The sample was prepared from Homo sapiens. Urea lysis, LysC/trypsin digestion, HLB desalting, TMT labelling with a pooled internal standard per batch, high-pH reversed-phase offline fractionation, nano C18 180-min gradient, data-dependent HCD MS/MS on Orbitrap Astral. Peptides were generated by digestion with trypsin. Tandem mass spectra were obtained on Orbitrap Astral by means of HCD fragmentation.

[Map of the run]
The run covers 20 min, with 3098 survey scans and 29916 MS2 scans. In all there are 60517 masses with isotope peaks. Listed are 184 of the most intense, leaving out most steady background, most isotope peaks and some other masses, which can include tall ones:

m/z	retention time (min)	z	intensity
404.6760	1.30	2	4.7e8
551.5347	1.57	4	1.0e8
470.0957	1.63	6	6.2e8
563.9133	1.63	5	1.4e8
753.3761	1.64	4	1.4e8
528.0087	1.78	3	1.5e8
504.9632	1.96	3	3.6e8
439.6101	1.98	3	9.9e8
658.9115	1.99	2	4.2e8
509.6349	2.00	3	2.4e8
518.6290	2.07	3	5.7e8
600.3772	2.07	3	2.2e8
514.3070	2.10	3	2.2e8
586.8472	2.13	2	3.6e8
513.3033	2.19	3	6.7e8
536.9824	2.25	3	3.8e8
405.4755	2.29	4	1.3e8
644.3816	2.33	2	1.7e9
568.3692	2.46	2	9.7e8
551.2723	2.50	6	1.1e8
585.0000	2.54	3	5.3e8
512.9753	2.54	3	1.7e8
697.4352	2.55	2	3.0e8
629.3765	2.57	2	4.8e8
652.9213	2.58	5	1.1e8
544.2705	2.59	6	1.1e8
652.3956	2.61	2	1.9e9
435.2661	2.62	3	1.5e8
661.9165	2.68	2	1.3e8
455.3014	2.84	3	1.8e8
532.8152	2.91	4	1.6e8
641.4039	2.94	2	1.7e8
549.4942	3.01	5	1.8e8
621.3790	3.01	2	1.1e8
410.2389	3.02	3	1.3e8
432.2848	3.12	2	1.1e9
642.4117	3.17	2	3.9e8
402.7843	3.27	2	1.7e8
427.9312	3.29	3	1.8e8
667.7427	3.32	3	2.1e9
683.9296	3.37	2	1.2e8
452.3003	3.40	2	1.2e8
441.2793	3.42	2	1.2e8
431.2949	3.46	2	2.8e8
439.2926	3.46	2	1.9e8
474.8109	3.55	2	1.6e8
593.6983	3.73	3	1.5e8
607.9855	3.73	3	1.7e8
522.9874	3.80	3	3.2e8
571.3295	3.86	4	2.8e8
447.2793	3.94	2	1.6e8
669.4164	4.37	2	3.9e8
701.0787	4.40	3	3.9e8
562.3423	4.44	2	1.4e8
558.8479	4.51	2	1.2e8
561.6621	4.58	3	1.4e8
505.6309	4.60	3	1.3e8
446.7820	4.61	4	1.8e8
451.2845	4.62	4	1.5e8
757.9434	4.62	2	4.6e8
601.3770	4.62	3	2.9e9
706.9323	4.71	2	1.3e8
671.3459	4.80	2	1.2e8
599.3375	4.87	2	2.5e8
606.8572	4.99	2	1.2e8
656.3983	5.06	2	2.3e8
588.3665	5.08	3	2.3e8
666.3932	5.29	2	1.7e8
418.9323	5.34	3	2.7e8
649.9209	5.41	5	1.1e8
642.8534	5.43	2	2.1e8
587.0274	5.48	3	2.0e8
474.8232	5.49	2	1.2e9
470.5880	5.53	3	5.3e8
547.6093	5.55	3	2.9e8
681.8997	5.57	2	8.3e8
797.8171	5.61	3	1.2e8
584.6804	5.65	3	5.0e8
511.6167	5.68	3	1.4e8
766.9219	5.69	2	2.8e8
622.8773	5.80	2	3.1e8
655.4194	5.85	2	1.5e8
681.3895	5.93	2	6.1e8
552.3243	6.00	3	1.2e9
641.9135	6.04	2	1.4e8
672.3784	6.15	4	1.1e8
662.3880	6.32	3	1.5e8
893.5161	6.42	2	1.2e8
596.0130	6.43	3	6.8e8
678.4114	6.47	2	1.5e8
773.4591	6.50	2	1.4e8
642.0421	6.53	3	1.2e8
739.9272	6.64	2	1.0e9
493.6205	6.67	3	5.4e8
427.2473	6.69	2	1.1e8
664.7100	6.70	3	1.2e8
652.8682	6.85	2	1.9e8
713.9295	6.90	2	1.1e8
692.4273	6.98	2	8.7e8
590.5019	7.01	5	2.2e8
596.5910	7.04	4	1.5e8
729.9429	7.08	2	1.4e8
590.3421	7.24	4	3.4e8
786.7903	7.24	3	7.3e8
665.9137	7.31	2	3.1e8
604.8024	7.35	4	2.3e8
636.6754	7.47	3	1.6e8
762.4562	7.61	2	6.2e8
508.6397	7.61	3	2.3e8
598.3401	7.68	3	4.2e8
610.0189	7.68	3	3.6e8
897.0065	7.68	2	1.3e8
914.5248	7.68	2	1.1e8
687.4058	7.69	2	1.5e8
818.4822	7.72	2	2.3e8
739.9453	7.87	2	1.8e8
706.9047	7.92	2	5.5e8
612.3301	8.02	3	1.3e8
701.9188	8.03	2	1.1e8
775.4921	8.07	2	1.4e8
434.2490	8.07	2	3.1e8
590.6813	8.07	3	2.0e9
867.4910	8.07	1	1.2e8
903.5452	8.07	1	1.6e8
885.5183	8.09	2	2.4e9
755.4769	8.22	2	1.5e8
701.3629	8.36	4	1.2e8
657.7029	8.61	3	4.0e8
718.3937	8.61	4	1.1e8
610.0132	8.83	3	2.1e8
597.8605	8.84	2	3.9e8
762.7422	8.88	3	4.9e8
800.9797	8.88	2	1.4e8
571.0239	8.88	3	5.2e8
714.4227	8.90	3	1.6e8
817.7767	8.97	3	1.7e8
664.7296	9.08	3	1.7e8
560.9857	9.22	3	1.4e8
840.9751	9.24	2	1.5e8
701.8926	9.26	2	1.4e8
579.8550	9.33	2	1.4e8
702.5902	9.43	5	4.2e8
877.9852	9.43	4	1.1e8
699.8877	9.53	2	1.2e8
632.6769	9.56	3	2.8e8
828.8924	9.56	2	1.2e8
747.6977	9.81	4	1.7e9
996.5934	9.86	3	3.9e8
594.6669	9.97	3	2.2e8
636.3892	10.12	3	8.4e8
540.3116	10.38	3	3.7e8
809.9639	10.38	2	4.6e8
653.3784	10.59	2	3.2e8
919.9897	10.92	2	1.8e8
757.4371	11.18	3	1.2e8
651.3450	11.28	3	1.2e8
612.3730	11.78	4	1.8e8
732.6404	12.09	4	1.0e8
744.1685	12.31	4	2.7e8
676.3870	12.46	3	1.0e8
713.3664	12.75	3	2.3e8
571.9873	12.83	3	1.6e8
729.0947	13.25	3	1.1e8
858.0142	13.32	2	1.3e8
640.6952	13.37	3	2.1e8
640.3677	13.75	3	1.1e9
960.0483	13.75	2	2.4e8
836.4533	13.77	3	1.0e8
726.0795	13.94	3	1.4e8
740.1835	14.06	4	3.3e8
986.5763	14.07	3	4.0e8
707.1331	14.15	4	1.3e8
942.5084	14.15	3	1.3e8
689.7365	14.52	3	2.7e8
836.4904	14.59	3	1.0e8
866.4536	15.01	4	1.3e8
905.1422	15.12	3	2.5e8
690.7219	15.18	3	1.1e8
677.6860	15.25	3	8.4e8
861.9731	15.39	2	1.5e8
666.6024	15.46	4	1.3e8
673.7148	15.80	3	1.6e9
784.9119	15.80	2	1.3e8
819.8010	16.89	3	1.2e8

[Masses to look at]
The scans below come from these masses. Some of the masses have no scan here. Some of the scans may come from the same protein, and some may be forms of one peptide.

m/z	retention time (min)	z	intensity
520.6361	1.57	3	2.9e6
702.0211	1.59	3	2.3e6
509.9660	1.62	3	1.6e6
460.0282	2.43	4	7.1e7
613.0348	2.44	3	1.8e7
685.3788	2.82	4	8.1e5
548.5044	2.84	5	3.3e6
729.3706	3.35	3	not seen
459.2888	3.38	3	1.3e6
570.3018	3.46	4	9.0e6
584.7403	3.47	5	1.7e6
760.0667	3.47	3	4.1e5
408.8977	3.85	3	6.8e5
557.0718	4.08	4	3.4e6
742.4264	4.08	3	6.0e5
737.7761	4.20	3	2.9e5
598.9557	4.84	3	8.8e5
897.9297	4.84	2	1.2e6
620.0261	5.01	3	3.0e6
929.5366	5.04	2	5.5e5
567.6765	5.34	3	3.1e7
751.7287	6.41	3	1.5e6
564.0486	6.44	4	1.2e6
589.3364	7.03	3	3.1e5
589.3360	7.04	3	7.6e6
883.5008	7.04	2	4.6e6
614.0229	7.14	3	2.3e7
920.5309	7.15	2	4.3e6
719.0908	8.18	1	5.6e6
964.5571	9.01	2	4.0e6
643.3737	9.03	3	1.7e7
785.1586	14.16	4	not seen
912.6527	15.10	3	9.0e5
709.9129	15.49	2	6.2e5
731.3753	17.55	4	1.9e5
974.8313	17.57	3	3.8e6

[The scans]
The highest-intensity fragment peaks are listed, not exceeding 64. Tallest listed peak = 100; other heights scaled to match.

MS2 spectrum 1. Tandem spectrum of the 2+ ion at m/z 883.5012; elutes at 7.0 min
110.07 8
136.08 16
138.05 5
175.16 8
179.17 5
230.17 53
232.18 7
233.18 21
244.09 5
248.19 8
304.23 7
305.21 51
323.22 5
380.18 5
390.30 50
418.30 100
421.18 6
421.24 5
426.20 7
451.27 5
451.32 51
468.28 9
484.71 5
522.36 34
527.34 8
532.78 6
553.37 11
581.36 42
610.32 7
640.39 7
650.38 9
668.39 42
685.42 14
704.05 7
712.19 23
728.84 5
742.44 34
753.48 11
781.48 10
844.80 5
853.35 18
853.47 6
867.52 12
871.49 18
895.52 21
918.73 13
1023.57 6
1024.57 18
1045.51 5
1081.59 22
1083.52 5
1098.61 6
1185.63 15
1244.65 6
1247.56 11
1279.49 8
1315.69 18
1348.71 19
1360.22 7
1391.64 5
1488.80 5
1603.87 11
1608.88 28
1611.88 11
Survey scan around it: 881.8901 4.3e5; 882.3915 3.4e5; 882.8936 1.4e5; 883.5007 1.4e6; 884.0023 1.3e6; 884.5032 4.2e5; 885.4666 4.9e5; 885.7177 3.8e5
Best candidate: (+304.21)-IYSLNEGYAK(+304.21)
Probability: 99%
Source protein: Fructose-1,6-bisphosphatase isozyme 2 (FBP2, O00757)
Explained peaks: 136.08 Y immonium; 244.09 NE internal; 305.21 cleaved tag; 390.30 a1; 418.30 b1; 451.32 y1; 522.36 y2; 553.37 a2; 581.36 b2; 640.39 a3; 650.38 b3-H2O; 668.39 b3; 685.42 y3; 742.44 y4; 753.48 a4; 781.48 b4; 853.47 y5-H2O; 871.49 y5; 895.52 b5; 1024.57 b6; 1081.59 b7; 1098.61 y7; 1185.63 y8; 1244.65 b8; 1315.69 b9; 1348.71 y9

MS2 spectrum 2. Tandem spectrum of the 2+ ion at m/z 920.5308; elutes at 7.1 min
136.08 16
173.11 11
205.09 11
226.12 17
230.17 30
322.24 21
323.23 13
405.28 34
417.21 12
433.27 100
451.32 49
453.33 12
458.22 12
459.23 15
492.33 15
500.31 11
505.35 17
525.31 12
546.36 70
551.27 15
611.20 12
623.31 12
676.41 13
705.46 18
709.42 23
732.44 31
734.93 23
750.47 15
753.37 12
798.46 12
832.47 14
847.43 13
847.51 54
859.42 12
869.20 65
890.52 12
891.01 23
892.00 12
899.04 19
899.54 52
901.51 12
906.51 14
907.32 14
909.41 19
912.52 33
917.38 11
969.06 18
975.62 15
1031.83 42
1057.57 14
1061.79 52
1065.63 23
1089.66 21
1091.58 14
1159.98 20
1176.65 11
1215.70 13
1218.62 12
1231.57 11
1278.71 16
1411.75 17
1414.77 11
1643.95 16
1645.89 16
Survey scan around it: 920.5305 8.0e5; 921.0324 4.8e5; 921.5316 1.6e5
Best candidate: (+304.21)-QIWRIEGSDK(+304.21)
Probability: 60%
Alternatives: something unlisted 40%
Explained peaks: 405.28 a1; 433.27 b1; 451.32 y1; 546.36 b2; 732.44 b3

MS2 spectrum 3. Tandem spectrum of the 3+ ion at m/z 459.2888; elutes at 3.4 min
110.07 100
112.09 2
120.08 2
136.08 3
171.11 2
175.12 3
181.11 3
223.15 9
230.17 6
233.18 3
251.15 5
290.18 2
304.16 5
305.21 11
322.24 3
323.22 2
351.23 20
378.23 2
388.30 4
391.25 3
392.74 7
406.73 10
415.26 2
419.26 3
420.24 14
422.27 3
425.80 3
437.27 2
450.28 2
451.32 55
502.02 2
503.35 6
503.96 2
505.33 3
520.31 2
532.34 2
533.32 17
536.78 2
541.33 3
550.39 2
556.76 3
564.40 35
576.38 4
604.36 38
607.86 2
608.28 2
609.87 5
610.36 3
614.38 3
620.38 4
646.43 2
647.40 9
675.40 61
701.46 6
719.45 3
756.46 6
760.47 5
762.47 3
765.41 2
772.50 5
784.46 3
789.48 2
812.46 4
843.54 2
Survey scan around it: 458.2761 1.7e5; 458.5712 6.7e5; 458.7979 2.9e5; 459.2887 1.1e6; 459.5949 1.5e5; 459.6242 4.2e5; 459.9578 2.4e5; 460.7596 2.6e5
Best candidate: (+304.21)-DIAAHIK(+304.21)
Probability: 99%
Source protein: Dynein light chain 1, cytoplasmic (DYNLL1, P63167)
Explained peaks: 110.07 H immonium; 223.15 HI-CO internal; 251.15 HI internal; 305.21 cleaved tag; 351.23 y3++; 406.73 b5++; 420.24 b1; 422.27 y5++; 451.32 y1; 505.33 a2; 533.32 b2; 564.40 y2; 576.38 a3; 604.36 b3; 647.40 a4; 675.40 b4; 701.46 y3; 772.50 y4; 784.46 a5; 812.46 b5; 843.54 y5

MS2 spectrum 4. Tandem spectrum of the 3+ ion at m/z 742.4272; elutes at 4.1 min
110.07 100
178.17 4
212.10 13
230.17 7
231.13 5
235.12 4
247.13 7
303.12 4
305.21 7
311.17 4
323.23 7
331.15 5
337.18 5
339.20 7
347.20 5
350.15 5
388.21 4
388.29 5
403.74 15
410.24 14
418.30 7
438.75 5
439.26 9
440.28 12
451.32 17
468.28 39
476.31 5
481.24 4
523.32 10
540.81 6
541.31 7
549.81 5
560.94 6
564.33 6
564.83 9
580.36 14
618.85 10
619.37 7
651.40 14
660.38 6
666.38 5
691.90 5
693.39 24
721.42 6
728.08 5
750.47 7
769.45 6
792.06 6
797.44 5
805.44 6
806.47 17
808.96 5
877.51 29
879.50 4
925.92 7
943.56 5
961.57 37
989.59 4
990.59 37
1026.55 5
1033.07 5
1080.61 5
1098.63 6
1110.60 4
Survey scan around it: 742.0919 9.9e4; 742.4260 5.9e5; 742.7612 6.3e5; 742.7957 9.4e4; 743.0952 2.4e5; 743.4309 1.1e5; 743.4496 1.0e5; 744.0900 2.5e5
Best candidate: (+304.21)-YPGAIAIHHPNVAEK(+304.21)
Probability: 99%
Source protein: Protease 1 (P15636, Achromobacter lyticus), a common contaminant
Explained peaks: 110.07 H immonium; 212.10 PN internal; 235.12 HP internal; 305.21 cleaved tag; 311.17 PNV internal; 339.20 PGAI internal; 388.21 IHH internal; 410.24 PGAIA internal; 440.28 a1; 451.32 y1; 468.28 b1; 523.32 PGAIAI internal; 540.81 y7-H2O++; 541.31 y7-NH3++; 549.81 y7++; 564.33 b8++; 580.36 y2; 651.40 y3; 666.38 y9-NH3++; 693.39 b4; 750.47 y4; 806.47 b5; 877.51 b6; 879.50 y14++; 943.56 y6-H2O; 961.57 y6; 990.59 b7; 1080.61 y7-H2O; 1098.63 y7

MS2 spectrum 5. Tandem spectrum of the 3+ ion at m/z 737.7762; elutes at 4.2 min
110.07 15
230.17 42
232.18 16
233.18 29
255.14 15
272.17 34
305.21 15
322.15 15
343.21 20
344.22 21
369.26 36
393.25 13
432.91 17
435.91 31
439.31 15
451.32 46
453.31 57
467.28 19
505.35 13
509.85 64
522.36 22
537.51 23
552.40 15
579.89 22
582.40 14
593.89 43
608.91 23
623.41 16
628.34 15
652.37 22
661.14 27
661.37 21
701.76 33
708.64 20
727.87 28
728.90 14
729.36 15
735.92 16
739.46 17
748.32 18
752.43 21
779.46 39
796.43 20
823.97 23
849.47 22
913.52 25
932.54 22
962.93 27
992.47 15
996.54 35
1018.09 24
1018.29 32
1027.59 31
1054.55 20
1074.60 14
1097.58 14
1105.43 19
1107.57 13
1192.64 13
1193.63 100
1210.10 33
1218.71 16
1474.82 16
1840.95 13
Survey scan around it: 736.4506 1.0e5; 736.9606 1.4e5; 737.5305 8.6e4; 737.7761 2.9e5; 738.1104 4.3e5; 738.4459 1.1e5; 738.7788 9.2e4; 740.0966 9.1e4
Best candidate: (+304.21)-K(+304.21)PALPAGTEDTAK(+304.21)
Probability: 99%
Source protein: Gelsolin (GSN, P06396)
Explained peaks: 305.21 cleaved tag; 369.26 b1++; 451.32 y1; 453.31 b3++; 509.85 b4++; 522.36 y2; 593.89 b6++; 623.41 y3; 728.90 y12-H2O++; 849.47 y5-H2O; 1193.63 y9; 1474.82 y12

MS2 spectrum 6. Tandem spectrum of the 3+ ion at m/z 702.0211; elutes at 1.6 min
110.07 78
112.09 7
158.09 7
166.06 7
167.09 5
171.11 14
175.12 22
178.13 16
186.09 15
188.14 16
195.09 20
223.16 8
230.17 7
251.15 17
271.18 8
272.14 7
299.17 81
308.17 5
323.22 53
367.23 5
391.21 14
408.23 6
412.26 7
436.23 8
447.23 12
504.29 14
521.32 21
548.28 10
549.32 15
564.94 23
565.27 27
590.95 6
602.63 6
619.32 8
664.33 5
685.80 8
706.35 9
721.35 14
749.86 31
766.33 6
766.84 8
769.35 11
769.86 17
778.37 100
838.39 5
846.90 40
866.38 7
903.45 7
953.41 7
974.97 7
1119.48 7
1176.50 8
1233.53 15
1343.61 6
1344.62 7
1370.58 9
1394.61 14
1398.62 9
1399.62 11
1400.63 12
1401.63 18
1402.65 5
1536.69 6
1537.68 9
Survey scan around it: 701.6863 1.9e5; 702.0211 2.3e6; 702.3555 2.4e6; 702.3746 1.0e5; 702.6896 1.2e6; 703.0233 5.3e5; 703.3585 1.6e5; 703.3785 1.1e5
Best candidate: (+304.21)-LGQLHGGPSSC(+57.02)SATGTNR
Probability: 90%
Source protein: Protease 1 (P15636, Achromobacter lyticus), a common contaminant
Explained peaks: 110.07 H immonium; 112.09 R-NH3 immonium; 158.09 y1-NH3; 175.12 y1; 272.14 y2-NH3; 299.17 GQL internal; 308.17 LHG internal; 436.23 GQLH internal; 447.23 y4; 548.28 y5; 619.32 y6; 685.80 y14-H2O++; 706.35 y7; 866.38 y8; 953.41 y9; 1119.48 y11-H2O; 1176.50 y12-H2O; 1233.53 y13-H2O; 1370.58 y14-H2O

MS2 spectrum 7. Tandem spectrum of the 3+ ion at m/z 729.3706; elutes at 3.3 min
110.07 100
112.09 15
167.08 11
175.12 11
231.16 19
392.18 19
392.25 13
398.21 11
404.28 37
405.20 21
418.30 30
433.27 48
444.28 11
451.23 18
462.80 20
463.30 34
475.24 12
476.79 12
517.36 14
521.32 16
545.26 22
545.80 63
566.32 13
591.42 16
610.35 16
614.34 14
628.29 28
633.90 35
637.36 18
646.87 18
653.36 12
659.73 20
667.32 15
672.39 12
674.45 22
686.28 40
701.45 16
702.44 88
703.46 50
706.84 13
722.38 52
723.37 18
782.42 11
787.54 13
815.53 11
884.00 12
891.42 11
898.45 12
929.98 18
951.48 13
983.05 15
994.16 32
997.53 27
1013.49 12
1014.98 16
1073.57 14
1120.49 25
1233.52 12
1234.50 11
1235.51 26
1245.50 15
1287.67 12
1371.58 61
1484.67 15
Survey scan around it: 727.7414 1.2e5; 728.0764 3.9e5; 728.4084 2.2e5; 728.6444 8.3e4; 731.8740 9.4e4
Best candidate: (+304.21)-VLGQLHGGPSSC(+57.02)SATGTN(-17.03)R
Probability: 35%
Alternatives: something unlisted 65%
Source protein: Protease 1 (P15636, Achromobacter lyticus), a common contaminant, if the peptide is right
Explained peaks: 110.07 H immonium; 112.09 R-NH3 immonium; 175.12 y1; 404.28 b1; 476.79 b6++; 517.36 b2; 674.45 a4; 686.28 y14++; 702.44 b4; 723.37 precursor-H2O+++; 787.54 a5; 815.53 b5; 898.45 b16-H2O++; 1234.50 y13; 1371.58 y14; 1484.67 y15

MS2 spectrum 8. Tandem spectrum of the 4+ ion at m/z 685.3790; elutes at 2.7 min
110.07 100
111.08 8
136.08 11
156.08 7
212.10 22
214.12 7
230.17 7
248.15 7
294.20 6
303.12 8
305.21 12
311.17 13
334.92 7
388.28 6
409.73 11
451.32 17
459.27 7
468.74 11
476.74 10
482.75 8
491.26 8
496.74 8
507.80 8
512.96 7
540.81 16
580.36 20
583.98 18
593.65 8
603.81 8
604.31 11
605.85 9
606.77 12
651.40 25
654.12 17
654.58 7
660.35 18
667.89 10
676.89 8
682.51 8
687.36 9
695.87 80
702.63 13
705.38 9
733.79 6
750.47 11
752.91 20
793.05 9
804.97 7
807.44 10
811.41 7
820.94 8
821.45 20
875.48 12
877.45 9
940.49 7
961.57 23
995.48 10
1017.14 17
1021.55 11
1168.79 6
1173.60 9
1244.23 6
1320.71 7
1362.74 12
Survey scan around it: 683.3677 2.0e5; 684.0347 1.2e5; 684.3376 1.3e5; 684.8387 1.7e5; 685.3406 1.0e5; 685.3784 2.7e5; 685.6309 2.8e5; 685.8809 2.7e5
Relative to scan 4, the neutral mass is about 513.23 Da heavier. Shared peaks include that scan's y1, y2, y3, y4 and y6. Shifted by that mass, divided by the ion's charge: that scan's b8++ to 820.94 (b12++ here).
Best candidate: (+304.21)-RDQNYPGAIAIHHPNVAEK(+304.21)
Probability: 99%
Source protein: Protease 1 (P15636, Achromobacter lyticus), a common contaminant
Explained peaks: 110.07 H immonium; 111.08 H immonium M+1; 136.08 Y immonium; 212.10 PN internal; 305.21 cleaved tag; 311.17 PNV internal; 409.73 b4++; 451.32 y1; 482.75 b5-NH3++; 491.26 b5++; 540.81 y7-H2O++; 580.36 y2; 603.81 b8++; 604.31 b8++ M+1; 651.40 y3; 660.35 b9++; 687.36 b10-NH3++; 695.87 b10++; 750.47 y4; 820.94 b12++; 961.57 y6

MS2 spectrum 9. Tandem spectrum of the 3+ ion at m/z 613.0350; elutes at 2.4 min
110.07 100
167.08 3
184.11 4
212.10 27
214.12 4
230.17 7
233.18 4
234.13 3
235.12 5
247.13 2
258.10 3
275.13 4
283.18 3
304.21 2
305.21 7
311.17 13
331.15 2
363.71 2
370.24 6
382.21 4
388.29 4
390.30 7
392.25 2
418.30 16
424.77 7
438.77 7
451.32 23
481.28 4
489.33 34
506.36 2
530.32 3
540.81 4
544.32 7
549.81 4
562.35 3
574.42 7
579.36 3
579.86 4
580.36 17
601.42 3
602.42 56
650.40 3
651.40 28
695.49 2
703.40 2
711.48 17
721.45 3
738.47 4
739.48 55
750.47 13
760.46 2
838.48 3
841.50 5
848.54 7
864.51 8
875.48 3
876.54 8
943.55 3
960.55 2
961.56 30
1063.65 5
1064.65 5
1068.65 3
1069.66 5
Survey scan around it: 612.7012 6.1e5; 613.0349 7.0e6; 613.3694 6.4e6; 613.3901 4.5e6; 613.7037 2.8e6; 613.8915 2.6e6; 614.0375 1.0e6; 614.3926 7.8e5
Compared with scan 4, the neutral mass is about 388.18 Da lighter. Shared peaks include scan 4's y1, y2, y3, y4, y6 and y7++. Shifted by that mass, divided by the ion's charge: scan 4's b5 to 418.30 (b1 here), b6 to 489.33 (b2 here), b7 to 602.42 (b3 here), b8++ to 370.24 (b4++ here).
Best candidate: (+304.21)-IAIHHPNVAEK(+304.21)
Probability: 99%
Source protein: Protease 1 (P15636, Achromobacter lyticus), a common contaminant
Explained peaks: 110.07 H immonium; 184.11 PN-CO internal; 212.10 PN internal; 214.12 NV internal; 235.12 HP internal; 247.13 HH-CO internal; 275.13 HH internal; 305.21 cleaved tag; 311.17 PNV internal; 370.24 b4++; 382.21 PNVA internal; 390.30 a1; 418.30 b1; 438.77 b5++; 451.32 y1; 481.28 y6++; 489.33 b2; 540.81 y7-H2O++; 544.32 b7++; 549.81 y7++; 562.35 y2-H2O; 574.42 a3; 580.36 y2; 602.42 b3; 651.40 y3; 711.48 a4; 739.48 b4; 750.47 y4; 848.54 a5; 864.51 y5; 876.54 b5; 943.55 y6-H2O; 961.56 y6

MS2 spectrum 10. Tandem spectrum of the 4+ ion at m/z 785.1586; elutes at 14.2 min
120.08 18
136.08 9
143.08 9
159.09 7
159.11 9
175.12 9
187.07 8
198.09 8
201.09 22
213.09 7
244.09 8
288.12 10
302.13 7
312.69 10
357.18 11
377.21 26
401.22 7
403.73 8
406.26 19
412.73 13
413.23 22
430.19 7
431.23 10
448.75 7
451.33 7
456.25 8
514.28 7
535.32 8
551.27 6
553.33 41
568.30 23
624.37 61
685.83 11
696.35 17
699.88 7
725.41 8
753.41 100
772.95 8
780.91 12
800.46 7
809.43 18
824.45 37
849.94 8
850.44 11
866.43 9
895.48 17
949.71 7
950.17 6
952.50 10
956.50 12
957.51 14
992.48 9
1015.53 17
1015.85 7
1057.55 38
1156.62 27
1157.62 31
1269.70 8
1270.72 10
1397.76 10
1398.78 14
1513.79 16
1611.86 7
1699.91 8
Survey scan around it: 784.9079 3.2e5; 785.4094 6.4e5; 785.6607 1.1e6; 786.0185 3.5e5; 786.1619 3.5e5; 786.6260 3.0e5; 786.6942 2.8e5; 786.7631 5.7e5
Best candidate: (+304.21)-TFAEAAGSGETLSVDQLVTFLQHQQR
Probability: 99%
Source protein: 1-phosphatidylinositol 4,5-bisphosphate phosphodiesterase delta-1 (PLCD1, P51178)
Explained peaks: 120.08 F immonium; 143.08 AA internal; 175.12 y1; 187.07 GE internal; 244.09 DQ internal; 288.12 GET internal; 302.13 SVD internal; 357.18 DQL internal; 406.26 b1; 430.19 SVDQ internal; 431.23 y3; 456.25 VDQL internal; 535.32 b2-H2O; 551.27 y4-NH3; 553.33 b2; 568.30 y4; 624.37 b3; 696.35 y5; 725.41 a4; 753.41 b4; 780.91 precursor-NH3++++; 809.43 y6; 824.45 b5; 849.94 y14++; 850.44 y14++ M+1; 895.48 b6; 952.50 b7; 956.50 y7; 957.51 y7 M+1; 1057.55 y8; 1156.62 y9; 1157.62 y9 M+1; 1269.70 y10; 1397.76 y11; 1611.86 y13

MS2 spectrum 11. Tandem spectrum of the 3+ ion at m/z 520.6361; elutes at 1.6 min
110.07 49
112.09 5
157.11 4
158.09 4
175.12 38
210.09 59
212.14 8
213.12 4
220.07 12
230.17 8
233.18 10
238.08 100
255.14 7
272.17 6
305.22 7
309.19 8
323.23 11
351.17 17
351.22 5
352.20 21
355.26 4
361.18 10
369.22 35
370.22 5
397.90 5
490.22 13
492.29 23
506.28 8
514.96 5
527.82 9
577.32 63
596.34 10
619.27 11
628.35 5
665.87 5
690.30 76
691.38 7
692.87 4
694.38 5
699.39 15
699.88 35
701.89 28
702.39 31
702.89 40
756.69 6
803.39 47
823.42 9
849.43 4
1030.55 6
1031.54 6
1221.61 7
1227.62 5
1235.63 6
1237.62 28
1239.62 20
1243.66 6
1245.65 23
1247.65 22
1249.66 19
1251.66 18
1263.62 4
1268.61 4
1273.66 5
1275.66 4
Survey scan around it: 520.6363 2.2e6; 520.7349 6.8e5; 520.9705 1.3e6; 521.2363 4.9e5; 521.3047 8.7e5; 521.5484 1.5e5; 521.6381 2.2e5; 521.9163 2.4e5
Best candidate: (+304.21)-K(+304.21)MDAHPPR
Probability: 99%
Source protein: Gelsolin (GSN, P06396)
Explained peaks: 110.07 H immonium; 112.09 R-NH3 immonium; 157.11 y1-H2O; 158.09 y1-NH3; 175.12 y1; 255.14 y2-NH3; 272.17 y2; 352.20 y3-NH3; 369.22 y3; 492.29 b3++; 506.28 y4; 514.96 precursor-NH3+++; 527.82 b4++; 577.32 y5; 596.34 b5++

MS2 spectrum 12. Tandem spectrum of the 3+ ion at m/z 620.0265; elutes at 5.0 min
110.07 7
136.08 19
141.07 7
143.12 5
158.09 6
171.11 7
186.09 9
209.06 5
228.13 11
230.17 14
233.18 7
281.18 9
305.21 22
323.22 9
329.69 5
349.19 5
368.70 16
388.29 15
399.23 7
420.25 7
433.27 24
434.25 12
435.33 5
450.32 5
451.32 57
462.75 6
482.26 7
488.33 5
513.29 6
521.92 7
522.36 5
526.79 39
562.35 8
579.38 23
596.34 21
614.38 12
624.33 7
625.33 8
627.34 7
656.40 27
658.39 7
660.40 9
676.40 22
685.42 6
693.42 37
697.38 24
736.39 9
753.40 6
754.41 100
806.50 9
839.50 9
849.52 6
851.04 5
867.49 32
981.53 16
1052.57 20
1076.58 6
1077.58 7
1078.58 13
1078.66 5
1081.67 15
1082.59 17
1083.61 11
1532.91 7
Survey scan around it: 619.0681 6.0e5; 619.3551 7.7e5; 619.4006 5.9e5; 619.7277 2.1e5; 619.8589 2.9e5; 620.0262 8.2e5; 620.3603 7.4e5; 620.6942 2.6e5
Best candidate: (+304.21)-QYTGINAINQK(+304.21)
Probability: 99%
Source protein: Actin-related protein 3C (ACTR3C, Q9C0K3) (or a close relative)
Explained peaks: 136.08 Y immonium; 143.12 GI-CO internal; 158.09 NA-CO internal; 171.11 GI internal; 186.09 NA internal; 228.13 IN internal; 305.21 cleaved tag; 433.27 b1; 451.32 y1; 562.35 y2-NH3; 579.38 y2; 596.34 b2; 676.40 y3-NH3; 693.42 y3; 697.38 b3; 736.39 b4-H2O; 754.41 b4; 806.50 y4; 839.50 a5; 867.49 b5; 981.53 b6; 1052.57 b7

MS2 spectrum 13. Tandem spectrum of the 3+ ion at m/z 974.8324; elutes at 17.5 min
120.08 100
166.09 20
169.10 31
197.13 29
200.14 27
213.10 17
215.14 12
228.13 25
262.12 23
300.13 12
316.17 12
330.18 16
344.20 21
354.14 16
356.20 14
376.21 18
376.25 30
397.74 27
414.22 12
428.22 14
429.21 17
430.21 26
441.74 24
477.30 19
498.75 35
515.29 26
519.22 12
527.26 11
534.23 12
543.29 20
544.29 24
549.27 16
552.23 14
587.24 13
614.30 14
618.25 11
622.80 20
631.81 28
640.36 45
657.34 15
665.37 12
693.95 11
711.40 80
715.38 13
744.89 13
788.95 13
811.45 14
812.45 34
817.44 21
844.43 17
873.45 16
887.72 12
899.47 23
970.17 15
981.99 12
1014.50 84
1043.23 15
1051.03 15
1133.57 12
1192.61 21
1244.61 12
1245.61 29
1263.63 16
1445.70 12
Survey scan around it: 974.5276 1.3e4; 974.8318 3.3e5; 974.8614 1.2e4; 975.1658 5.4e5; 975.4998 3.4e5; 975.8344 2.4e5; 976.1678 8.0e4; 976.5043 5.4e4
Best candidate: (+304.21)-ATYATSDFTLLELNNAANPAFNLF
Probability: 90%
Source protein: Protease 1 (P15636, Achromobacter lyticus), a common contaminant
Explained peaks: 120.08 F immonium; 166.09 y1; 316.17 PAF internal; 376.25 b1; 477.30 b2; 543.29 PAFNL internal; 640.36 b3; 711.40 b4; 812.45 b5; 899.47 b6; 1014.50 b7; 1244.61 b9-H2O

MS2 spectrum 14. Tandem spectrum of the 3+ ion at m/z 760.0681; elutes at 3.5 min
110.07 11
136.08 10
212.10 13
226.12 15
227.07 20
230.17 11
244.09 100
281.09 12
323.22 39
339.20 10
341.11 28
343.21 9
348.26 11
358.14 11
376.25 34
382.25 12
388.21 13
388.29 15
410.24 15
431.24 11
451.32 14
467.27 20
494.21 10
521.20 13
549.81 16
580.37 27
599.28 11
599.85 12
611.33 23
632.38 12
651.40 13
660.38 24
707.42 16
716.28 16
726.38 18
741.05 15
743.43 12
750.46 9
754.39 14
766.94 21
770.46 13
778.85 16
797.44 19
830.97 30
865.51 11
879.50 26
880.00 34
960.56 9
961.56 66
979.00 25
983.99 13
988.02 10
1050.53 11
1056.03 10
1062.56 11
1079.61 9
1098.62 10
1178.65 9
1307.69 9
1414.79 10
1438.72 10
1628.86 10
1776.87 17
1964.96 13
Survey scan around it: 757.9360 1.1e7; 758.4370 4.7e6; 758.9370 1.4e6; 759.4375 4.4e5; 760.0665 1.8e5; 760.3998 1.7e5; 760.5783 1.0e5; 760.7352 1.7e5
Against scan 4, this peptide measures about 52.92 Da heavier. The peaks in common include scan 4's y1, y2, y3, y4, y6, y7, y7++ and y14++. Shifted by that mass: that scan's b1 to 521.20 (b4 here).
Best candidate: DQNYPGAIAIHHPNVAEK(+304.21)
Probability: 99%
Source protein: Protease 1 (P15636, Achromobacter lyticus), a common contaminant
Explained peaks: 110.07 H immonium; 136.08 Y immonium; 226.12 PGA internal; 227.07 b2-NH3; 244.09 b2; 339.20 PGAI internal; 341.11 b3-NH3; 358.14 b3; 388.21 IHH internal; 410.24 PGAIA internal; 451.32 y1; 521.20 b4; 549.81 y7++; 580.37 y2; 651.40 y3; 750.46 y4; 754.39 precursor-NH3+++; 766.94 y11++; 830.97 y13++; 879.50 y14++; 880.00 y14++ M+1; 961.56 y6; 1098.62 y7

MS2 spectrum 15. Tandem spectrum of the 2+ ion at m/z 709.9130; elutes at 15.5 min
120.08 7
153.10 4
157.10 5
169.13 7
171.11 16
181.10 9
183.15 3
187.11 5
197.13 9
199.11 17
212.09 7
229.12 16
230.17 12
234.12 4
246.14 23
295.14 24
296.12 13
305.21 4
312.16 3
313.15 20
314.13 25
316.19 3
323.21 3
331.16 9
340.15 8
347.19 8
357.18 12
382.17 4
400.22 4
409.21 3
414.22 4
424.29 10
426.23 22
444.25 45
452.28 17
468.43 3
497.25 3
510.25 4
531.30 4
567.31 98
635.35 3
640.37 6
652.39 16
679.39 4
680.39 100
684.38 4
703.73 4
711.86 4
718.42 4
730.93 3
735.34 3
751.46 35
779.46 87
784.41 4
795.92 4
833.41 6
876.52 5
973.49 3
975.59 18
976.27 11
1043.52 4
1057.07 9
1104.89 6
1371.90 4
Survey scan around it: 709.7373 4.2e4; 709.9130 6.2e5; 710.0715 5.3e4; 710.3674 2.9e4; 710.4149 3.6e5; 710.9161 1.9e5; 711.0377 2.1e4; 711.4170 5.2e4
Best candidate: (+304.21)-FDLVPVPTNL
Probability: 99%
Source protein: Gelsolin (GSN, P06396)
Explained peaks: 120.08 F immonium; 169.13 VP-CO internal; 171.11 PT-CO internal; 181.10 PT-H2O internal; 197.13 VP internal; 199.11 PT internal; 229.12 y2-NH3; 246.14 y2; 295.14 PTN-H2O internal; 305.21 cleaved tag; 313.15 PTN internal; 347.19 y3; 424.29 a1; 426.23 y4-H2O; 444.25 y4; 452.28 b1; 567.31 b2; 640.37 y6; 652.39 a3; 680.39 b3; 751.46 a4; 779.46 b4; 876.52 b5; 975.59 b6

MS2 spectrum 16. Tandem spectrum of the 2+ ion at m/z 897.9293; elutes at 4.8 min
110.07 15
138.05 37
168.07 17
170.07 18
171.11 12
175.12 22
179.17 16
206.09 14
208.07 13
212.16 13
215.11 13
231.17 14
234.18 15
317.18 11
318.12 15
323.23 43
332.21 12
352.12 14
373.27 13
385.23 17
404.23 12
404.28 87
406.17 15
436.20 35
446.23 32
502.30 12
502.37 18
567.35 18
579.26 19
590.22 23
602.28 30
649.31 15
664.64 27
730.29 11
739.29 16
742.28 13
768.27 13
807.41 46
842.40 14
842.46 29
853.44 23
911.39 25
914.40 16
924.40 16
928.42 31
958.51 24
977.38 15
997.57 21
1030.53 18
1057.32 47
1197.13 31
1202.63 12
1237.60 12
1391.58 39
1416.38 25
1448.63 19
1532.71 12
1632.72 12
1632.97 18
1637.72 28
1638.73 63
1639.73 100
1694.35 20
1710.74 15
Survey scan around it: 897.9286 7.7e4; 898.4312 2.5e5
Best candidate: (+304.21)-VYWNYQNSTC(+57.02)R
Probability: 99%
Source protein: Protease 1 (P15636, Achromobacter lyticus), a common contaminant
Explained peaks: 175.12 y1; 318.12 y2-NH3; 404.28 b1; 436.20 y3; 567.35 b2; 1030.53 b5; 1391.58 y10

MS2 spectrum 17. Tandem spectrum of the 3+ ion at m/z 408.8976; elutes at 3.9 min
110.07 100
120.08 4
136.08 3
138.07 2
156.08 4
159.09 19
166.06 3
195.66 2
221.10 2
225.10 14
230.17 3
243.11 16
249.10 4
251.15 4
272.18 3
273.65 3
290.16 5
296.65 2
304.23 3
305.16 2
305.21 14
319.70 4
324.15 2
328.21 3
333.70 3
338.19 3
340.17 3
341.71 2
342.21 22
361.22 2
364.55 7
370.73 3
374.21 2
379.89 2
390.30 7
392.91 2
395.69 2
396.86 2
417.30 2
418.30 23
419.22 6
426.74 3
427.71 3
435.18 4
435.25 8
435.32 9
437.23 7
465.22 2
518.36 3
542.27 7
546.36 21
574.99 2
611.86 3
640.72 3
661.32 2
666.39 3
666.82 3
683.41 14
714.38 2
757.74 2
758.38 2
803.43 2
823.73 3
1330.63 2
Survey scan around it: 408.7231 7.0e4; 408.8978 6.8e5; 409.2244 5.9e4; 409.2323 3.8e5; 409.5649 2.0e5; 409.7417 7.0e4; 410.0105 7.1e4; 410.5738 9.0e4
Best candidate: (+304.21)-LQHWIHS
Probability: 95%
Source protein: 1-phosphatidylinositol 4,5-bisphosphate phosphodiesterase delta-1 (PLCD1, P51178)
Explained peaks: 110.07 H immonium; 159.09 W immonium; 225.10 y2-H2O; 243.11 y2; 251.15 IH internal; 305.21 cleaved tag; 324.15 HW internal; 333.70 b3-NH3++; 340.17 y5++; 342.21 b3++; 390.30 a1; 418.30 b1; 426.74 b4-NH3++; 435.25 b4++; 437.23 HWI internal; 518.36 a2; 542.27 y4; 546.36 b2; 661.32 y5-H2O; 666.39 b3-NH3; 683.41 b3

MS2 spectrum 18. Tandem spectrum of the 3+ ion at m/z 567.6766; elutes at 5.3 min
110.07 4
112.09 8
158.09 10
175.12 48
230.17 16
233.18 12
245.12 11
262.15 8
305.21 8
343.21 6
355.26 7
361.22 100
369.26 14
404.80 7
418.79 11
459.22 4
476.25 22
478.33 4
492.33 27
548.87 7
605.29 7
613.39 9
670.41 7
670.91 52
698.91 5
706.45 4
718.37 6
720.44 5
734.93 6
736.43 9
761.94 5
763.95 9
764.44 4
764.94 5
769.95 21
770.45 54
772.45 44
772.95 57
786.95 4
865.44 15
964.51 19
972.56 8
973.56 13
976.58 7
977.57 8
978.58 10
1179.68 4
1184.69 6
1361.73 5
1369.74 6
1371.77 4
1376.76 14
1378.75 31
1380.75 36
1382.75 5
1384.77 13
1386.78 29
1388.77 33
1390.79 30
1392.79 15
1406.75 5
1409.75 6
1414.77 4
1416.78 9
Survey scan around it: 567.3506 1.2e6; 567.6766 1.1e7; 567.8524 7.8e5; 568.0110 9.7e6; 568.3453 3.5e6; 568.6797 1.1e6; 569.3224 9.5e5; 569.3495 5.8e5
Best candidate: (+304.21)-K(+304.21)VFIEDVSR
Probability: 99%
Source protein: Argininosuccinate synthase (ASS1, P00966)
Explained peaks: 112.09 R-NH3 immonium; 158.09 y1-NH3; 175.12 y1; 245.12 y2-NH3; 262.15 y2; 305.21 cleaved tag; 343.21 y3-H2O; 361.22 y3; 369.26 b1++; 418.79 b2++; 459.22 y4-NH3; 476.25 y4; 492.33 b3++; 548.87 b4++; 605.29 y5; 613.39 b5++; 670.91 b6++; 718.37 y6; 720.44 b7++; 763.95 b8++; 865.44 y7; 964.51 y8

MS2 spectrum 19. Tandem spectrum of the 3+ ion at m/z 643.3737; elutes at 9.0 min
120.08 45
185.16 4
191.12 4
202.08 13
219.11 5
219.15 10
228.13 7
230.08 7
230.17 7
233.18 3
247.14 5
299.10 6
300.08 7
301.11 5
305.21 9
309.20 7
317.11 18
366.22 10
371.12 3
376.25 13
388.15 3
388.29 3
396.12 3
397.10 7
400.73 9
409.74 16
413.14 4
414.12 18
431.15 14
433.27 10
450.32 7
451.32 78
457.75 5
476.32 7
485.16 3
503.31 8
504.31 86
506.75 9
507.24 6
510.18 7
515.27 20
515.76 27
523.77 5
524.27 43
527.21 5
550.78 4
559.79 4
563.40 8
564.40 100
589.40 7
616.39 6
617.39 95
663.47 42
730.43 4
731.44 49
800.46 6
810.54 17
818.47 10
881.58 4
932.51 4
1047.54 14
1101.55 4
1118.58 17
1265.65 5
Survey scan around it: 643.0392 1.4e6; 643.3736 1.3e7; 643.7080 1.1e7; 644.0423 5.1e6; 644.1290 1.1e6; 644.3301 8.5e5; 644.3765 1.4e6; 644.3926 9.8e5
Best candidate: (+304.21)-AGALNSNDAFVLK(+304.21)
Probability: 99%
Source protein: Gelsolin (GSN, P06396)
Explained peaks: 120.08 F immonium; 191.12 AF-CO internal; 202.08 NS internal; 219.11 AF internal; 219.15 FV-CO internal; 228.13 LN internal; 230.08 ND internal; 247.14 FV internal; 299.10 SND-H2O internal; 301.11 NDA internal; 305.21 cleaved tag; 317.11 SND internal; 376.25 b1; 388.15 SNDA internal; 431.15 NSND internal; 433.27 b2; 451.32 y1; 476.32 a3; 504.31 b3; 564.40 y2; 589.40 a4; 617.39 b4; 663.47 y3; 731.44 b5; 800.46 b6-H2O; 810.54 y4; 818.47 b6; 881.58 y5; 932.51 b7; 1047.54 b8; 1101.55 b9-NH3; 1118.58 b9; 1265.65 b10

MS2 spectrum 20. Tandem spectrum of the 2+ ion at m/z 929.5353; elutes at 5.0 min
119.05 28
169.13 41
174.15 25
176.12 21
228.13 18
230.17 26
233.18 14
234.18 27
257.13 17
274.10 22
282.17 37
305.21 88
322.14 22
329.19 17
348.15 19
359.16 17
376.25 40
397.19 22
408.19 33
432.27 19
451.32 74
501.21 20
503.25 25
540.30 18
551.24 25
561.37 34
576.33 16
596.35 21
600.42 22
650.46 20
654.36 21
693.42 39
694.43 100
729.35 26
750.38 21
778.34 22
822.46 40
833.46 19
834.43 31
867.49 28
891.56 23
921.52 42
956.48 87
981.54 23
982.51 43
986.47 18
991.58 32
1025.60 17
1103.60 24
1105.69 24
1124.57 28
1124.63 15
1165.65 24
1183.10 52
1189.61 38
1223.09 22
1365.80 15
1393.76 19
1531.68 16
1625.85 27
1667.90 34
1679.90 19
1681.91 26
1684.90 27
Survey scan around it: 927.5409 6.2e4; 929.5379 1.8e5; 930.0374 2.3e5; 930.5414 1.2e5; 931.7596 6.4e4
Same neutral mass as scan 12, at another charge and at about the same time. Shared peaks include that scan's b2, b5, b6, y1 and y3.
Best candidate: (+304.21)-QYTGINAINQK(+304.21)
Probability: 90%
Source protein: Actin-related protein 3C (ACTR3C, Q9C0K3) (or a close relative)
Explained peaks: 305.21 cleaved tag; 451.32 y1; 561.37 y2-H2O; 596.35 b2; 693.42 y3; 867.49 b5; 981.54 b6; 991.58 y6; 1165.65 b8

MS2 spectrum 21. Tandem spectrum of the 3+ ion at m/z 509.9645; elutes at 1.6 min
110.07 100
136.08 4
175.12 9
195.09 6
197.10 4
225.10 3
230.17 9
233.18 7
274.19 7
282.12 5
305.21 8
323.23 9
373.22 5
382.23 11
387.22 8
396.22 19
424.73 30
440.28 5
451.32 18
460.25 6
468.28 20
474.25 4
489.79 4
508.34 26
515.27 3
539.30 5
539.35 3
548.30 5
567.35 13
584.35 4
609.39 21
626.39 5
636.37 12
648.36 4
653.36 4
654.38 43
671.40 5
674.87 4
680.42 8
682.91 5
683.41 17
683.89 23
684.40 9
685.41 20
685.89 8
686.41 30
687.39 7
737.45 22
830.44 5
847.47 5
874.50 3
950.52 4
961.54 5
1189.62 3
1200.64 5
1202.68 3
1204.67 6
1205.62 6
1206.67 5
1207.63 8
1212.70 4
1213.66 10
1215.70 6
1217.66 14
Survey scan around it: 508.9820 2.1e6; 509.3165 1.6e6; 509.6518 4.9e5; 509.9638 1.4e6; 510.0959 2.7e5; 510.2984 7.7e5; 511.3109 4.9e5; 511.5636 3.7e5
Best candidate: (+304.21)-YVSHGATGK(+304.21)
Probability: 99%
Source protein: Argininosuccinate synthase (ASS1, P00966)
Explained peaks: 110.07 H immonium; 136.08 Y immonium; 195.09 HG internal; 197.10 SH-CO internal; 225.10 SH internal; 282.12 SHG internal; 305.21 cleaved tag; 387.22 b4-H2O++; 396.22 b4++; 424.73 b5++; 440.28 a1; 451.32 y1; 460.25 b6++; 468.28 b1; 508.34 y2; 539.35 a2; 567.35 b2; 609.39 y3; 626.39 a3; 636.37 b3-H2O; 654.38 b3; 680.42 y4; 737.45 y5; 830.44 b5-H2O; 874.50 y6; 961.54 y7

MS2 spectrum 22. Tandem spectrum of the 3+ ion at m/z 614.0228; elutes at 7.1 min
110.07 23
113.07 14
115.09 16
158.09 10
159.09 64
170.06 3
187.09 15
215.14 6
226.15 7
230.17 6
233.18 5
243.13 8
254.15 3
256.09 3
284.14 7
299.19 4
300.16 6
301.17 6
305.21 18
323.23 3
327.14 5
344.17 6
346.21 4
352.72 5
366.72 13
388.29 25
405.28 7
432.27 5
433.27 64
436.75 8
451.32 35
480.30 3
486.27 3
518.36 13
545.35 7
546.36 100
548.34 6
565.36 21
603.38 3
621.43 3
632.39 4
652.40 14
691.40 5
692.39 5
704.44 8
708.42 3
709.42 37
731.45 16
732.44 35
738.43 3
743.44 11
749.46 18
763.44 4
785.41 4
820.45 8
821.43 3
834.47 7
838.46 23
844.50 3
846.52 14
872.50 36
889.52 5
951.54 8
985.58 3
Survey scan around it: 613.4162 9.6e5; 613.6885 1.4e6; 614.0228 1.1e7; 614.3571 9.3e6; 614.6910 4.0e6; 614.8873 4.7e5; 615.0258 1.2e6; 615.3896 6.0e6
Best candidate: (+304.21)-QIWRIEGSNK(+304.21) at M+1
Probability: 75%
Alternatives: (+304.21)-Q(+0.98)IWRIEGSNK(+304.21) 15%
Either deamidation, or the instrument picked a heavier isotope.
Source protein: Gelsolin (GSN, P06396)
Explained peaks, taking the likeliest candidate: 159.09 W immonium; 215.14 IE-CO internal; 243.13 IE internal; 300.16 IEG internal; 305.21 cleaved tag; 346.21 y4-H2O++; 405.28 a1; 433.27 b1; 451.32 y1; 518.36 a2; 546.36 b2; 548.34 y2-NH3; 565.36 y2; 652.40 y3; 691.40 y4-H2O; 692.39 y4-NH3; 704.44 a3; 709.42 y4; 732.44 b3; 820.45 y5-H2O; 821.43 y5-NH3; 838.46 y5; 951.54 y6

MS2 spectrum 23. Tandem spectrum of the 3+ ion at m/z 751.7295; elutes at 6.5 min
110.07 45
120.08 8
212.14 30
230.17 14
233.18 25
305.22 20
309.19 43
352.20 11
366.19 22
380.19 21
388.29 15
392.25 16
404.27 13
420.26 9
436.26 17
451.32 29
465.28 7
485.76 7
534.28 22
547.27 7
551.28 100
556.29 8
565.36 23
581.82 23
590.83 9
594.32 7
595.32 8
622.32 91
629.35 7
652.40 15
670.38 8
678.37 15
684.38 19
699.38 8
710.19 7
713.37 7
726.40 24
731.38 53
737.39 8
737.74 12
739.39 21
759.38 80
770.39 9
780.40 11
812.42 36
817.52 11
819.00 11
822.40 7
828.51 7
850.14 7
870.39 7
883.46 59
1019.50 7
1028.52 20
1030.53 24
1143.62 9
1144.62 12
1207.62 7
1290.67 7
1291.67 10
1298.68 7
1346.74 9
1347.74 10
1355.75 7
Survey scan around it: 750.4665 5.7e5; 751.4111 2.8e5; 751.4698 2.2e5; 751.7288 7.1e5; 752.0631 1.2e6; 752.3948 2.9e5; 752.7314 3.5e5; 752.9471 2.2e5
Best candidate: (+304.21)-MDAHPPR(+0.98)LFAC(+57.02)SNK(+304.21)
Probability: 90%
Source protein: Gelsolin (GSN, P06396)
Explained peaks: 110.07 H immonium; 120.08 F immonium; 305.22 cleaved tag; 352.20 PPR(+0.98) internal; 380.19 b4++; 436.26 b1; 451.32 y1; 465.28 PPR(+0.98)L internal; 547.27 b7-NH3++; 551.28 b2; 565.36 y2; 594.32 a3; 622.32 b3; 652.40 y3; 699.38 y9++; 731.38 a4; 739.39 y10-NH3++; 759.38 b4; 812.42 y4; 883.46 y5; 1030.53 y6; 1143.62 y7; 1144.62 y7 M+1

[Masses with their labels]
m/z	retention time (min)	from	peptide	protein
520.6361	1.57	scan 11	(+304.21)-K(+304.21)MDAHPPR	GSN
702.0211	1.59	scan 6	(+304.21)-LGQLHGGPSSC(+57.02)SATGTNR	Protease 1 (P15636) of Achromobacter lyticus, a contaminant
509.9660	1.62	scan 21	(+304.21)-YVSHGATGK(+304.21)	ASS1
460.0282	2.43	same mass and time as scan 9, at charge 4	(+304.21)-IAIHHPNVAEK(+304.21)	Protease 1 (P15636) of Achromobacter lyticus, a contaminant
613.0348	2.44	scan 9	(+304.21)-IAIHHPNVAEK(+304.21)	Protease 1 (P15636) of Achromobacter lyticus, a contaminant
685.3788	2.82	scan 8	(+304.21)-RDQNYPGAIAIHHPNVAEK(+304.21)	Protease 1 (P15636) of Achromobacter lyticus, a contaminant
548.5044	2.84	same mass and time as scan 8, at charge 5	(+304.21)-RDQNYPGAIAIHHPNVAEK(+304.21)	Protease 1 (P15636) of Achromobacter lyticus, a contaminant
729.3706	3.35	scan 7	(+304.21)-VLGQLHGGPSSC(+57.02)SATGTN(-17.03)R (only a guess)	Protease 1 (P15636) of Achromobacter lyticus, a contaminant, if the peptide is right
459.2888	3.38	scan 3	(+304.21)-DIAAHIK(+304.21)	DYNLL1
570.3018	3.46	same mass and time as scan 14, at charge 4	DQNYPGAIAIHHPNVAEK(+304.21)	Protease 1 (P15636) of Achromobacter lyticus, a contaminant
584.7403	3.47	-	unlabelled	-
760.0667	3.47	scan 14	DQNYPGAIAIHHPNVAEK(+304.21)	Protease 1 (P15636) of Achromobacter lyticus, a contaminant
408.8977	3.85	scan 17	(+304.21)-LQHWIHS	PLCD1
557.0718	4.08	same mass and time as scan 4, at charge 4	(+304.21)-YPGAIAIHHPNVAEK(+304.21)	Protease 1 (P15636) of Achromobacter lyticus, a contaminant
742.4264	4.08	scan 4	(+304.21)-YPGAIAIHHPNVAEK(+304.21)	Protease 1 (P15636) of Achromobacter lyticus, a contaminant
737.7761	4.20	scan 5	(+304.21)-K(+304.21)PALPAGTEDTAK(+304.21)	GSN
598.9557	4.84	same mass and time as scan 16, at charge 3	(+304.21)-VYWNYQNSTC(+57.02)R	Protease 1 (P15636) of Achromobacter lyticus, a contaminant
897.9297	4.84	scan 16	(+304.21)-VYWNYQNSTC(+57.02)R	Protease 1 (P15636) of Achromobacter lyticus, a contaminant
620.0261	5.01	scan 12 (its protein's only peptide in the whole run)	(+304.21)-QYTGINAINQK(+304.21)	ACTR3C (or a close relative) (rests on one peptide)
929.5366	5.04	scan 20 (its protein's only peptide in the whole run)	(+304.21)-QYTGINAINQK(+304.21)	ACTR3C (or a close relative) (rests on one peptide)
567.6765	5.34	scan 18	(+304.21)-K(+304.21)VFIEDVSR	ASS1
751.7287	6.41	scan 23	(+304.21)-MDAHPPR(+0.98)LFAC(+57.02)SNK(+304.21)	GSN
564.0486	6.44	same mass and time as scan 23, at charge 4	(+304.21)-MDAHPPR(+0.98)LFAC(+57.02)SNK(+304.21)	GSN
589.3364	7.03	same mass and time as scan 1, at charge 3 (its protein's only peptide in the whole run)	(+304.21)-IYSLNEGYAK(+304.21)	FBP2 (rests on one peptide)
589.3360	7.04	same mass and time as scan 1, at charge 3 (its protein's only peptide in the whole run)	(+304.21)-IYSLNEGYAK(+304.21)	FBP2 (rests on one peptide)
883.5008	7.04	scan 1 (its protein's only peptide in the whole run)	(+304.21)-IYSLNEGYAK(+304.21)	FBP2 (rests on one peptide)
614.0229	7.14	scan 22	(+304.21)-QIWRIEGSNK(+304.21) at M+1 (uncertain)	GSN
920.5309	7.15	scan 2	(+304.21)-QIWRIEGSDK(+304.21) (uncertain)	-
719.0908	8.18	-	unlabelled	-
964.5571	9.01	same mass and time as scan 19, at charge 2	(+304.21)-AGALNSNDAFVLK(+304.21)	GSN
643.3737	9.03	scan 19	(+304.21)-AGALNSNDAFVLK(+304.21)	GSN
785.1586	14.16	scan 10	(+304.21)-TFAEAAGSGETLSVDQLVTFLQHQQR	PLCD1
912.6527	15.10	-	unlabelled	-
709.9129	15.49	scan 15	(+304.21)-FDLVPVPTNL	GSN
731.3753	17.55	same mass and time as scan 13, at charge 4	(+304.21)-ATYATSDFTLLELNNAANPAFNLF	Protease 1 (P15636) of Achromobacter lyticus, a contaminant
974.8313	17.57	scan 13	(+304.21)-ATYATSDFTLLELNNAANPAFNLF	Protease 1 (P15636) of Achromobacter lyticus, a contaminant

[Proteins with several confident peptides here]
- Scans 4, 6, 8, 9, 13, 14 and 16: 7 peptides of Protease 1 (P15636, Achromobacter lyticus), a common contaminant. These scans cover residues 276-286, 312-335, 342-360 and 411-428 of its 653 residues. Scan 7 may belong here too.
- Scans 5, 11, 15, 19, 22 and 23: 6 peptides of Gelsolin (GSN, P06396). These scans cover residues 76-85, 277-289, 448-457, 585-597 and 661-675 of its 782 residues.
- Scans 10 and 17: 2 peptides of 1-phosphatidylinositol 4,5-bisphosphate phosphodiesterase delta-1 (PLCD1, P51178). These scans cover residues 141-147 and 217-242 of its 756 residues.
- Scans 18 and 21: 2 peptides of Argininosuccinate synthase (ASS1, P00966). These scans cover residues 58-66 and 113-121 of its 412 residues.